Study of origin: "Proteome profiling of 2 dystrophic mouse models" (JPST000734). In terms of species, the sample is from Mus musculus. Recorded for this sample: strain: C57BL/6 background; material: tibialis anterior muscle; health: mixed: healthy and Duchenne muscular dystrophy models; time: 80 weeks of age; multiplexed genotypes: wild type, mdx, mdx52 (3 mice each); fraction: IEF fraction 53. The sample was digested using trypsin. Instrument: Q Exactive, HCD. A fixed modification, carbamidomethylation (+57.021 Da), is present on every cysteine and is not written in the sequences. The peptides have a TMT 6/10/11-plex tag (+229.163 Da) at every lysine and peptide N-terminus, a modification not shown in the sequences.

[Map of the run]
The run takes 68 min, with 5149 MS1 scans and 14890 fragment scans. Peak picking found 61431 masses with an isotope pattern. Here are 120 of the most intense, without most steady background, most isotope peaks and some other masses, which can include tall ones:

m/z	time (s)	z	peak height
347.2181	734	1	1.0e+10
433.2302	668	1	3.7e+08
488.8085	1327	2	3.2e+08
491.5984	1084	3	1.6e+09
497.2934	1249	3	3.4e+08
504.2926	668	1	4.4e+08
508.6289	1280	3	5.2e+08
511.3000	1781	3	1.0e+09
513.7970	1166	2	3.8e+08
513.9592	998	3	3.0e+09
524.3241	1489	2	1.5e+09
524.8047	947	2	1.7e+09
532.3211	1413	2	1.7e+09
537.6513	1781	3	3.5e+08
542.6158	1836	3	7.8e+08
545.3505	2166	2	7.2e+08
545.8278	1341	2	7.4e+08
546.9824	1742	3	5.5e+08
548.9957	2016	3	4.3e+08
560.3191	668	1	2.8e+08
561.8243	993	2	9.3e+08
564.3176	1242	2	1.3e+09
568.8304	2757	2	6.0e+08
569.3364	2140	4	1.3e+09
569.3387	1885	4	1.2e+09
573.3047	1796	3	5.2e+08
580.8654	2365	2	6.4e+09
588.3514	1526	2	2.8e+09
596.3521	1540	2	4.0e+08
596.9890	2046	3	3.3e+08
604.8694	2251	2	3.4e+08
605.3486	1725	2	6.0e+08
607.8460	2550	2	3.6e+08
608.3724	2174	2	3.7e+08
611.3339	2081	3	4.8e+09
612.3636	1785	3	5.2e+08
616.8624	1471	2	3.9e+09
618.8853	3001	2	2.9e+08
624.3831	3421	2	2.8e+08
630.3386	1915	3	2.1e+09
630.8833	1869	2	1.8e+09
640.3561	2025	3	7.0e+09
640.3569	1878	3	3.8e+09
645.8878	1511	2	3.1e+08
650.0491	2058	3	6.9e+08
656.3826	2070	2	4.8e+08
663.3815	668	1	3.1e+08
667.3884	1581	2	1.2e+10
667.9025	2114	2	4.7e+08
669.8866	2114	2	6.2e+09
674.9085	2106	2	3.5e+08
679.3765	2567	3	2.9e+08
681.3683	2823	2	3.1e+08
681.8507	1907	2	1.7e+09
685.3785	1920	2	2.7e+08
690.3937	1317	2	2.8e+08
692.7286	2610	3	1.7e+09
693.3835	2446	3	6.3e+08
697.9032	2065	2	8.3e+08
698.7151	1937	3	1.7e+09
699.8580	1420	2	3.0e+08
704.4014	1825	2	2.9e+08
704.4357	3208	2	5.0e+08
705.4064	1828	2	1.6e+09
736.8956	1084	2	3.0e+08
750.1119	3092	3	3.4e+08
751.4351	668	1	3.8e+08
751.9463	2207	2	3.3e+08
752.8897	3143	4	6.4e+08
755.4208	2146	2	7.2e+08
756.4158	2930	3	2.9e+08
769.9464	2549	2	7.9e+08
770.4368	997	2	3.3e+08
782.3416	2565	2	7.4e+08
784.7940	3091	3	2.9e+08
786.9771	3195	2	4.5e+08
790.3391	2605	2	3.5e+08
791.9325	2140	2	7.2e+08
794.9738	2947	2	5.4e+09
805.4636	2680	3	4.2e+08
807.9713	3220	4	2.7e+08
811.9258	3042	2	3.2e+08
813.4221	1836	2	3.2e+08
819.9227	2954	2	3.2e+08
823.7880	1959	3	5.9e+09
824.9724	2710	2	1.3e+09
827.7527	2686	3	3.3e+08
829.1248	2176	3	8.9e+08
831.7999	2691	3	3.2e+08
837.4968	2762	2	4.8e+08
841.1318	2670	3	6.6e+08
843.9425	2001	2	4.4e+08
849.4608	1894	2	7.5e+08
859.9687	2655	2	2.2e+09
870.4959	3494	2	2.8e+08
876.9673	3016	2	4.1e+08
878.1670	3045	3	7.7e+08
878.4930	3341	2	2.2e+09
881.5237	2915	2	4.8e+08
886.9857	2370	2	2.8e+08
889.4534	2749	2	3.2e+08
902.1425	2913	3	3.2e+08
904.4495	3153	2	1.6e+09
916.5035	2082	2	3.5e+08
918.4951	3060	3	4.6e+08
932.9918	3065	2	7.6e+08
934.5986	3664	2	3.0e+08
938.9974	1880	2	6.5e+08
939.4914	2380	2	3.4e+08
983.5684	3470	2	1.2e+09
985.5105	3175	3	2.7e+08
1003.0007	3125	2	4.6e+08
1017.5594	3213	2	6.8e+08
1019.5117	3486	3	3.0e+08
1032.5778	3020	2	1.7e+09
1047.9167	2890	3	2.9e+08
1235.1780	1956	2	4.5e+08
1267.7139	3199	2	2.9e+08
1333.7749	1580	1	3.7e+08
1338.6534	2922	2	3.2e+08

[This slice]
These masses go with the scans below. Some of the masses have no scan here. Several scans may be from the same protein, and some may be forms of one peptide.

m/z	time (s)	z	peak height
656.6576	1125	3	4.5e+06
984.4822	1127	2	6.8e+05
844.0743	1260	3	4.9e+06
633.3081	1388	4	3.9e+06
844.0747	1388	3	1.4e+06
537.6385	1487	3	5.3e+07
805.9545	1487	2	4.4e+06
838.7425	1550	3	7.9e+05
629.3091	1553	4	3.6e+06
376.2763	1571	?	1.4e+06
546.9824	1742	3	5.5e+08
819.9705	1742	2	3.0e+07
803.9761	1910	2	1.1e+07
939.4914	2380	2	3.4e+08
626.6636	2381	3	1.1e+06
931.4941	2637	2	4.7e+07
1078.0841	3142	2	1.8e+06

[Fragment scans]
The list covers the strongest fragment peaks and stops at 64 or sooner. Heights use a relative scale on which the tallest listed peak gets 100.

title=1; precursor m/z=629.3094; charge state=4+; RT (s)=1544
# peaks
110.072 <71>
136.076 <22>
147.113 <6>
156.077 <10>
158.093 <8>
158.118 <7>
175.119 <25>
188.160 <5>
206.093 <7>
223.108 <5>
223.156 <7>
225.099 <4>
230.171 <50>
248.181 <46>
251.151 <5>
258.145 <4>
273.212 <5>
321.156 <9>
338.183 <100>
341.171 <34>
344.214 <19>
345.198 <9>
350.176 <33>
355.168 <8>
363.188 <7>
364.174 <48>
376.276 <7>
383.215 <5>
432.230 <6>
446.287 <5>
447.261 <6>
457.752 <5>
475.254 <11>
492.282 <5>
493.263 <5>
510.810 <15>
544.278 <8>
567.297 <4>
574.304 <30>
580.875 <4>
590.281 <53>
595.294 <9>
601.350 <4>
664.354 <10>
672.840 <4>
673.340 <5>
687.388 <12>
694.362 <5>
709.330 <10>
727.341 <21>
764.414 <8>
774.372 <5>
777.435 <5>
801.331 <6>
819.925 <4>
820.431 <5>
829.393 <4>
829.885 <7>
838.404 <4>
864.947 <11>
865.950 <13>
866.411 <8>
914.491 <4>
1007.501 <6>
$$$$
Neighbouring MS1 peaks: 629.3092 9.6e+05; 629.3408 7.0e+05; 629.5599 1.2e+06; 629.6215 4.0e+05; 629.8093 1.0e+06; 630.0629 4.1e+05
Peak annotations: 175.119 is y1 +R | 338.183 is y2 +Y | 672.840 is y8 2+ | 344.214 is b1 +N | 475.254 is b2 +M | 590.281 is b3 +N(+0.98) | 727.341 is b4 +H | 364.174 is b4 2+ | 158.093 is y1-NH3 | 321.156 is y2-NH3 | 829.393 is y11-NH3 2+ | 709.330 is b4-H2O | 355.168 is b4-H2O 2+ | 447.261 is a2 | 223.156 is int HI-CO | 251.151 is int HI | 601.350 is int KQD | 764.414 is int NEYK | 110.072 is imm H | 136.076 is imm Y | 230.171 is intact tag | 673.340 is y8 2+ isotope
Peptide call: NMN(+0.98)HIQSDNEYKQDYR
Confidence in the match: 0.90
Next best: n/a

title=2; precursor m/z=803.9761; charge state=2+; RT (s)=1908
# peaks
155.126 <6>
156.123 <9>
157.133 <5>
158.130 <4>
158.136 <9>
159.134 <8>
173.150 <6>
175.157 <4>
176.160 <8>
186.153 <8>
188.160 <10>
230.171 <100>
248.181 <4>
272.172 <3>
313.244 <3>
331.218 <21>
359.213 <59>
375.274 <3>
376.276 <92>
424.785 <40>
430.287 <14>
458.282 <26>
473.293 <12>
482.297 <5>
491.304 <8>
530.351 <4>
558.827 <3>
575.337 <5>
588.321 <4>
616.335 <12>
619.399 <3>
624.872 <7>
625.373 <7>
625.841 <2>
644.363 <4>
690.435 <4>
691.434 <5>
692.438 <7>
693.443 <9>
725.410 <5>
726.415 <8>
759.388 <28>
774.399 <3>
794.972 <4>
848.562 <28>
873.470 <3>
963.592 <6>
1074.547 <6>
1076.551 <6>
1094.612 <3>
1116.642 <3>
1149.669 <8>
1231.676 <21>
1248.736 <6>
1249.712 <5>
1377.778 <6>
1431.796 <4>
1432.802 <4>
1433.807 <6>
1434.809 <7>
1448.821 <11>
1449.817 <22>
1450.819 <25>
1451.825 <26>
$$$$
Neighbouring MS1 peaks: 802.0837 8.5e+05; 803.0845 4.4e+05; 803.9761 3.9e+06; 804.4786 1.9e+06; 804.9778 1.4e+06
Peak annotations: 376.276 is y1 +K | 491.304 is y2 +D | 848.562 is y3 +K | 963.592 is y4 +D | 482.297 is y4 2+ | 1149.669 is y5 +W | 575.337 is y5 2+ | 1248.736 is y6 +V | 624.872 is y6 2+ | 359.213 is b1 +E | 458.282 is b2 +V | 644.363 is b3 +W | 759.388 is b4 +D | 1116.642 is b5 +K | 558.827 is b5 2+ | 1231.676 is b6 +D | 616.335 is b6 2+ | 473.293 is y2-H2O | 331.218 is a1 | 430.287 is a2 | 794.972 is precursor-H2O 2+ | 588.321 is int DKD | 774.399 is int WDKD | 230.171 is intact tag | 625.373 is y6 2+ isotope
Peptide call: EVWDKDK
Confidence in the match: 0.99
Next best: n/a

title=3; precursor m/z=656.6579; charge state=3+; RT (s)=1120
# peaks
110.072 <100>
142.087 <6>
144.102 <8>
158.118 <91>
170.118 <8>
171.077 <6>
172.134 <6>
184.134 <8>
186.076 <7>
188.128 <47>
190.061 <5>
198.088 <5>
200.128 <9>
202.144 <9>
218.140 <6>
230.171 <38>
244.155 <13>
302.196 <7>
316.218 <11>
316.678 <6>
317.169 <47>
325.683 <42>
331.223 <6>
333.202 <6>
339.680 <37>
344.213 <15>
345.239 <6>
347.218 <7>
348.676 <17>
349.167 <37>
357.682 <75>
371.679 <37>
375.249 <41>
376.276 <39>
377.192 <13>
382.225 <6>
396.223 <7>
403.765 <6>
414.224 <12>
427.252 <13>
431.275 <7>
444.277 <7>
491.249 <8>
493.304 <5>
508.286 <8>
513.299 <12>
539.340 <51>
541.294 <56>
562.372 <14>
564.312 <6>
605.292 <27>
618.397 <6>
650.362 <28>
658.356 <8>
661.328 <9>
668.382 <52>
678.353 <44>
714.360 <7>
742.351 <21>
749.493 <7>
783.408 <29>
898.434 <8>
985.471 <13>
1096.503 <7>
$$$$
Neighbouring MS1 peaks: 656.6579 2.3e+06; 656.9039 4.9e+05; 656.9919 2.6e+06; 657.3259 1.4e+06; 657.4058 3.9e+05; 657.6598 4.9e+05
Peak annotations: 376.276 is y1 +K | 539.340 is y2 +Y | 668.382 is y3 +E | 783.408 is y4 +N(+0.98) | 898.434 is y5 +D | 985.471 is y6 +S | 344.213 is b1 +N | 491.249 is b2 +M(+15.99) | 605.292 is b3 +N | 742.351 is b4 +H | 371.679 is b4 2+ | 1096.503 is y7-NH3 | 427.252 is b2-CH4SO | 541.294 is b3-CH4SO | 678.353 is b4-CH4SO | 316.218 is a1 | 714.360 is a4 | 110.072 is imm H | 230.171 is intact tag
Peptide call: NM(+15.99)NHIQSDN(+0.98)EYK
Confidence in the match: 0.99
Next best: n/a

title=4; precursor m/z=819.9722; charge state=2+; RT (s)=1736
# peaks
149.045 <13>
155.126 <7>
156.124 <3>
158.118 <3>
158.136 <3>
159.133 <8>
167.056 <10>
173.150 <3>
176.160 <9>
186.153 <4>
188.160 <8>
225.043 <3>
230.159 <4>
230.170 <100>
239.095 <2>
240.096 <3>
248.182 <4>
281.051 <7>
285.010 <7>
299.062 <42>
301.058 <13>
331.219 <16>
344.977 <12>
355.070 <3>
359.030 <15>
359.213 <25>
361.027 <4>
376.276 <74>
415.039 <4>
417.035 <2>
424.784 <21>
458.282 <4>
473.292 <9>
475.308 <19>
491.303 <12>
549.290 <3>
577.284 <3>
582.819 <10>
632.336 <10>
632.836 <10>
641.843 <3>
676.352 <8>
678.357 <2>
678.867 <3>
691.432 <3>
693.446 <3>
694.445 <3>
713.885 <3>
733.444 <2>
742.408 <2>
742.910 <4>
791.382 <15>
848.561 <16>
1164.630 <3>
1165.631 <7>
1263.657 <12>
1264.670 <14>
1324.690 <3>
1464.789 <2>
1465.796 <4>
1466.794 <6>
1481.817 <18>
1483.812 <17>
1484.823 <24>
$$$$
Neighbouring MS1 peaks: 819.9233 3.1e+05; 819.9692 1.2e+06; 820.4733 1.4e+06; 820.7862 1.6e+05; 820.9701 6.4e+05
Compared with scan 2, this peptide measures about 31.99 Da heavier. The peaks in common include that scan's b1, b2, y1, y2 and y3. Moved by the same mass, divided by the ion's charge: that scan's b3 to 676.352, b4 to 791.382, b6 to 1263.657, b6 2+ to 632.336.
Peak annotations: 376.276 is y1 +K | 491.303 is y2 +D | 848.561 is y3 +K | 359.213 is b1 +E | 458.282 is b2 +V | 676.352 is b3 +W(+31.99) | 791.382 is b4 +D | 1263.657 is b6 +KD | 632.336 is b6 2+ | 473.292 is y2-H2O | 1164.630 is y5-NH3 | 582.819 is y5-NH3 2+ | 331.219 is a1 | 230.170 is intact tag | 632.836 is b6 2+ isotope | 1264.670 is b6 isotope
Peptide call: EVW(+31.99)DKDK
Confidence in the match: 0.90
Next best: n/a

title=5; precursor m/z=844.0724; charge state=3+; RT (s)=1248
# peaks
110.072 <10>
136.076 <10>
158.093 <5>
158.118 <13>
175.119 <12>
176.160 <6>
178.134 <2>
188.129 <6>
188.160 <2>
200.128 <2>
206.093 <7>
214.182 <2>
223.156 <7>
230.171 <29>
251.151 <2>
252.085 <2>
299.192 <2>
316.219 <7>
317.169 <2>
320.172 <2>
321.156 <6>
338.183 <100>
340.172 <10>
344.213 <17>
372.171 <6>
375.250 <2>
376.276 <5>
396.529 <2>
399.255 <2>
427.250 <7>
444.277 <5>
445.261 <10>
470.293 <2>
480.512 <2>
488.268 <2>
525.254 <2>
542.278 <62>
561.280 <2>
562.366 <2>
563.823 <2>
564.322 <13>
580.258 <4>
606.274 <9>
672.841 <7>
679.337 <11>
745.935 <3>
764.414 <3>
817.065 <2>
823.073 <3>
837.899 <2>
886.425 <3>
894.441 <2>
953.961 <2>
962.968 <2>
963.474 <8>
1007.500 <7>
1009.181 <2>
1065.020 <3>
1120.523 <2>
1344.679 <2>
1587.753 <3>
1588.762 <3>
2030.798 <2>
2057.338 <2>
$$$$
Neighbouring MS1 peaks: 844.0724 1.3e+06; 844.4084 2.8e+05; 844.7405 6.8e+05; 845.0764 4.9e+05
Against scan 1, this peptide measures about 15.99 Da heavier. The peaks in common include scan 1's b1, y1, y2 and y8 2+. Shifted by that mass, divided by the ion's charge: that scan's b3 to 606.274, b4 2+ to 372.171.
Peak annotations: 175.119 is y1 +R | 338.183 is y2 +Y | 1344.679 is y8 | 672.841 is y8 2+ | 837.899 is y11 2+ +QSD | 894.441 is y12 2+ +I | 962.968 is y13 2+ +H | 344.213 is b1 +N | 606.274 is b3 +M(+15.99)N(+0.98) | 372.171 is b4 2+ +H | 158.093 is y1-NH3 | 320.172 is y2-H2O | 321.156 is y2-NH3 | 953.961 is y13-H2O 2+ | 427.250 is b2-CH4SO | 542.278 is b3-CH4SO | 679.337 is b4-CH4SO | 316.219 is a1 | 223.156 is int HI-CO | 251.151 is int HI | 764.414 is int NEYK | 110.072 is imm H | 136.076 is imm Y | 230.171 is intact tag
Peptide call: NM(+15.99)N(+0.98)HIQSDNEYKQDYR
Confidence in the match: 0.65
Next best: n/a

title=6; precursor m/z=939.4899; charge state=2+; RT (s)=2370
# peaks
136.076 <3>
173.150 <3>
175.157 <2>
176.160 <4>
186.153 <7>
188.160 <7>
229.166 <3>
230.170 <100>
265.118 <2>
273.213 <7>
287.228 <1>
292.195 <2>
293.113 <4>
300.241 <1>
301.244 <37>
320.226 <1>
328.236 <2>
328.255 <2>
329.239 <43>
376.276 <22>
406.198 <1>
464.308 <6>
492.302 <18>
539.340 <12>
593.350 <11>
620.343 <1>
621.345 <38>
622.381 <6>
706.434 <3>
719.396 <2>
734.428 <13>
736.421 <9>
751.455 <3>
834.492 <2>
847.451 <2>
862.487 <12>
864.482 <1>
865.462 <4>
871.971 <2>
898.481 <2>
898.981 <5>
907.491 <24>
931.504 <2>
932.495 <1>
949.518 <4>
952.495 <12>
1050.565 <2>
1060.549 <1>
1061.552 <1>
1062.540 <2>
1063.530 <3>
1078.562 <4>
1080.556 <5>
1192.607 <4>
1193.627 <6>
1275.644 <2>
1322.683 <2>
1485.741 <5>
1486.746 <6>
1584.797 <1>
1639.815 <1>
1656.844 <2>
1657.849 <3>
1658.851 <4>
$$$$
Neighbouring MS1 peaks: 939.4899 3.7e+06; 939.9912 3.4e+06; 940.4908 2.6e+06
Peak annotations: 376.276 is y1 +K | 539.340 is y2 +Y | 329.239 is b1 +V | 492.302 is b2 +Y | 621.345 is b3 +E | 734.428 is b4 +L | 862.487 is b5 +Q | 949.518 is b6 +S | 1078.562 is b7 +E | 1192.607 is b8 +N | 736.421 is y4-CH4SO | 865.462 is y5-CH4SO | 952.495 is y6-CH4SO | 1080.556 is y7-CH4SO | 1322.683 is y9-CH4SO | 1485.741 is y10-CH4SO | 931.504 is b6-H2O | 932.495 is b6-NH3 | 1060.549 is b7-H2O | 1275.644 is b9-CH4SO | 301.244 is a1 | 464.308 is a2 | 593.350 is a3 | 706.434 is a4 | 834.492 is a5 | 1050.565 is a7 | 907.491 is precursor-CH4SO 2+ | 265.118 is int YE-CO | 293.113 is int YE | 406.198 is int YEL | 136.076 is imm Y | 230.170 is intact tag | 1061.552 is b7-H2O isotope | 1486.746 is y10-CH4SO isotope
Peptide call: VYELQSENM(+15.99)YK
Confidence in the match: 0.99
Next best: n/a

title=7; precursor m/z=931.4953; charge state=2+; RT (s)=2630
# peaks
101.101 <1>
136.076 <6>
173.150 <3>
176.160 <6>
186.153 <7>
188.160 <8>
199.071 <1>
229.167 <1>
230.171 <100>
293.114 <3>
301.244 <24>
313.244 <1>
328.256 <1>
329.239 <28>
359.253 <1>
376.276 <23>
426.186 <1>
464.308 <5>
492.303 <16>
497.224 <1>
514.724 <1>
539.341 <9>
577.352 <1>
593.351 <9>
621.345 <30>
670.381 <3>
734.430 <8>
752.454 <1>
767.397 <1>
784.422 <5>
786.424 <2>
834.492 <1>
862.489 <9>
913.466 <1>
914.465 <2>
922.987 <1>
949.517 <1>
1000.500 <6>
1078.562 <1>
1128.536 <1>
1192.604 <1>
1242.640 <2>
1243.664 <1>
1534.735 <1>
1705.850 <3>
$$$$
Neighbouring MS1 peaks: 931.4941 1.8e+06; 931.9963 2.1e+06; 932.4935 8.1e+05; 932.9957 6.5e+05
Relative to scan 6, the neutral mass is about 15.99 Da lighter. The peaks in common include scan 6's b3, b4, b5, b6, b7, b8, y1 and y2.
Peak annotations: 376.276 is y1 +K | 539.341 is y2 +Y | 670.381 is y3 +M | 784.422 is y4 +N | 913.466 is y5 +E | 1000.500 is y6 +S | 329.239 is b1 +V | 492.303 is b2 +Y | 621.345 is b3 +E | 734.430 is b4 +L | 862.489 is b5 +Q | 949.517 is b6 +S | 1078.562 is b7 +E | 1192.604 is b8 +N | 359.253 is y1-NH3 | 767.397 is y4-NH3 | 301.244 is a1 | 464.308 is a2 | 593.351 is a3 | 834.492 is a5 | 922.987 is precursor-NH3 2+ | 293.114 is int YE | 136.076 is imm Y | 230.171 is intact tag | 914.465 is y5 isotope
Peptide call: VYELQSENMYK
Confidence in the match: 0.99
Next best: n/a

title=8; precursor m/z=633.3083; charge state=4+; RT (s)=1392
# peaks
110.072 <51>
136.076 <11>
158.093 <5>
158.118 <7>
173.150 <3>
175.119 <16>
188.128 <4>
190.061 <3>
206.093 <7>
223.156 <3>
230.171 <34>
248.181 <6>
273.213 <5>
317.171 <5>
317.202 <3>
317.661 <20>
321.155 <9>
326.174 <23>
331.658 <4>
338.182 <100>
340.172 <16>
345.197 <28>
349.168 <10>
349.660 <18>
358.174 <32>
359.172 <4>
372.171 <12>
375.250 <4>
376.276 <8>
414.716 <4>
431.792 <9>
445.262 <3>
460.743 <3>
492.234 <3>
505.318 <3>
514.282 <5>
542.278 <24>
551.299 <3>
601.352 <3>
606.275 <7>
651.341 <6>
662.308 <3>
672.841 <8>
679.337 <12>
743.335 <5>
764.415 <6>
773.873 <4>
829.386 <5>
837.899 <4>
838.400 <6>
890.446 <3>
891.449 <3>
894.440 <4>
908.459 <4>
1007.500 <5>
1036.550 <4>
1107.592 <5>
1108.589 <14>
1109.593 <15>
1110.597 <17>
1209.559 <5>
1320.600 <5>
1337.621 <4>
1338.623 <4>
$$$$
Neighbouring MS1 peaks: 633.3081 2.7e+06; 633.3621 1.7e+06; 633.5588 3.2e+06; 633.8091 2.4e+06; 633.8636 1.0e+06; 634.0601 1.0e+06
Against scan 1, the neutral mass is about 16.00 Da heavier. Recurring here: scan 1's y1, y2 and y8 2+. Moved by the same mass, divided by the ion's charge: scan 1's b3 to 606.275, b4 to 743.335, b4 2+ to 372.171.
Peak annotations: 175.119 is y1 +R | 338.182 is y2 +Y | 551.299 is y6 2+ | 672.841 is y8 2+ +NE | 773.873 is y10 2+ +SD | 837.899 is y11 2+ +Q | 894.440 is y12 2+ +I | 345.197 is b1 +N(+0.98) | 492.234 is b2 +M(+15.99) | 606.275 is b3 +N | 743.335 is b4 +H | 372.171 is b4 2+ | 158.093 is y1-NH3 | 321.155 is y2-NH3 | 829.386 is y11-NH3 2+ | 542.278 is b3-CH4SO | 679.337 is b4-CH4SO | 838.400 is b5-H2O | 317.202 is a1 | 601.352 is int KQD | 764.415 is int NEYK | 110.072 is imm H | 136.076 is imm Y | 230.171 is intact tag
Peptide call: N(+0.98)M(+15.99)NHIQSDNEYKQDYR
Confidence in the match: 0.99
Next best: n/a

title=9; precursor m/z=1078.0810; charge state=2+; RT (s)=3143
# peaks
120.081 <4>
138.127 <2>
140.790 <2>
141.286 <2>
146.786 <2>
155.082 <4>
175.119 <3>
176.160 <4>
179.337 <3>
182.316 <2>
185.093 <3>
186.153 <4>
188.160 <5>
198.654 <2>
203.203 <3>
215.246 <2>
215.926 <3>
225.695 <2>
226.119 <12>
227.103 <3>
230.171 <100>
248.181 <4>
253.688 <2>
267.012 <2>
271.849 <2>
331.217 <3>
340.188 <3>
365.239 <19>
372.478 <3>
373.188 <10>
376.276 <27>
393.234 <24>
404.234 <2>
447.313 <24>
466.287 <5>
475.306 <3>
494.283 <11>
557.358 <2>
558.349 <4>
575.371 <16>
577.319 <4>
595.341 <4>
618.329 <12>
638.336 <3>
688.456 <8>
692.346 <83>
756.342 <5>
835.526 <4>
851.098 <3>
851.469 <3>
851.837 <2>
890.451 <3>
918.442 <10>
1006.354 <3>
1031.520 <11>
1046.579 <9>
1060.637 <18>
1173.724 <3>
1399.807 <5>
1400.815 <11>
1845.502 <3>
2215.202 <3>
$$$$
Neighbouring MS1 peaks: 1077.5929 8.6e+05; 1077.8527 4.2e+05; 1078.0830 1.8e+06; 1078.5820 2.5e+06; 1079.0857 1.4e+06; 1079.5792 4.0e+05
Peak annotations: 376.276 is y1 +K | 447.313 is y2 +A | 575.371 is y3 +Q | 688.456 is y4 +I | 835.526 is y5 +F | 1060.637 is y7 +PQ | 1173.724 is y8 +L | 1399.807 is y10 +PE | 393.234 is b1 +Y | 494.283 is b2 +T | 756.342 is b4 +M(+15.99)D | 557.358 is y3-H2O | 558.349 is y3-NH3 | 577.319 is b3-CH4SO | 692.346 is b4-CH4SO | 918.442 is b6-CH4SO | 1031.520 is b7-CH4SO | 365.239 is a1 | 466.287 is a2 | 340.188 is int PEL | 373.188 is int PQF | 120.081 is imm F | 230.171 is intact tag
Peptide call: YTM(+15.99)DPELPQFIQAK
Confidence in the match: 0.99
Next best: n/a

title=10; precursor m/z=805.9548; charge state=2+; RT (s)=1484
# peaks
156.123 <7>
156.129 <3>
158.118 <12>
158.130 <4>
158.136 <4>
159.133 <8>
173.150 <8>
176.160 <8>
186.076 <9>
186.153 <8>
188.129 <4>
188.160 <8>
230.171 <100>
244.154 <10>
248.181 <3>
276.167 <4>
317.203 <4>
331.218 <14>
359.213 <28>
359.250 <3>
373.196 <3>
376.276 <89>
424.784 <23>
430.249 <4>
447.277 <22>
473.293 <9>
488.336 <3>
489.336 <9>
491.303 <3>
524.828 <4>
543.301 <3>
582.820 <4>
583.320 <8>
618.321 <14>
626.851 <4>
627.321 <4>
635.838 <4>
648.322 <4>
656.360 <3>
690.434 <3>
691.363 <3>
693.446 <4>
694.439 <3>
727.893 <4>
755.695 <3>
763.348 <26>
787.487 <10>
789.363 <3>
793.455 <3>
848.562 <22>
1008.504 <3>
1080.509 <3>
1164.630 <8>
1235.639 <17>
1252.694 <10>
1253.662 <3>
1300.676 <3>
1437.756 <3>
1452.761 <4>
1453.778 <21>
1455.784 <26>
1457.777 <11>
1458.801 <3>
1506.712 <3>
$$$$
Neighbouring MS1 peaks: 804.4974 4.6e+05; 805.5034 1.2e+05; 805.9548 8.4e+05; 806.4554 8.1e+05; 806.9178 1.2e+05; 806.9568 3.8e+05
Peak annotations: 376.276 is y1 +K | 491.303 is y2 +D | 848.562 is y3 +K | 1252.694 is y6 +AW(+31.99)D | 626.851 is y6 2+ | 359.213 is b1 +E | 430.249 is b2 +A | 648.322 is b3 +W(+31.99) | 763.348 is b4 +D | 1235.639 is b6 +KD | 618.321 is b6 2+ | 359.250 is y1-NH3 | 473.293 is y2-H2O | 1164.630 is y5-NH3 | 582.820 is y5-NH3 2+ | 331.218 is a1 | 691.363 is int W(+31.99)DK | 230.171 is intact tag
Peptide call: EAW(+31.99)DKDK
Confidence in the match: 0.90
Next best: n/a

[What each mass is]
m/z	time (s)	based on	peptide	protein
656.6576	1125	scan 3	NM(+15.99)NHIQSDN(+0.98)EYK	Neb
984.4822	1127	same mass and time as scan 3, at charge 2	NM(+15.99)NHIQSDN(+0.98)EYK	Neb
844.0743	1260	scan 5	NM(+15.99)N(+0.98)HIQSDNEYKQDYR (uncertain)	Neb, if the peptide is right
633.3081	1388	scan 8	N(+0.98)M(+15.99)NHIQSDNEYKQDYR	Neb
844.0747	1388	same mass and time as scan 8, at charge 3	N(+0.98)M(+15.99)NHIQSDNEYKQDYR	Neb
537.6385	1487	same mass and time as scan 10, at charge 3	EAW(+31.99)DKDK	Neb
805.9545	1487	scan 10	EAW(+31.99)DKDK	Neb
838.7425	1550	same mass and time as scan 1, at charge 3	NMN(+0.98)HIQSDNEYKQDYR	Neb
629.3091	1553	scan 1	NMN(+0.98)HIQSDNEYKQDYR	Neb
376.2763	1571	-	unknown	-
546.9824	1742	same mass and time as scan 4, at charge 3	EVW(+31.99)DKDK	Neb
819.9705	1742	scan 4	EVW(+31.99)DKDK	Neb
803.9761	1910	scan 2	EVWDKDK	Neb
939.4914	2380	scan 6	VYELQSENM(+15.99)YK	Neb
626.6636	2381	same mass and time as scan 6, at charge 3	VYELQSENM(+15.99)YK	Neb
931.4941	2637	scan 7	VYELQSENMYK	Neb
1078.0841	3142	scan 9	YTM(+15.99)DPELPQFIQAK	Neb

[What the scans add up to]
- Scans 1, 2, 3, 4, 6, 7, 8, 9 and 10: 6 peptides of Nebulin (Neb, A0A571BF58). These scans cover residues 1511-1524, 2153-2168, 2398-2408, 2477-2483 and 4664-4670 of its 7523 residues. Scan 5 may belong here too.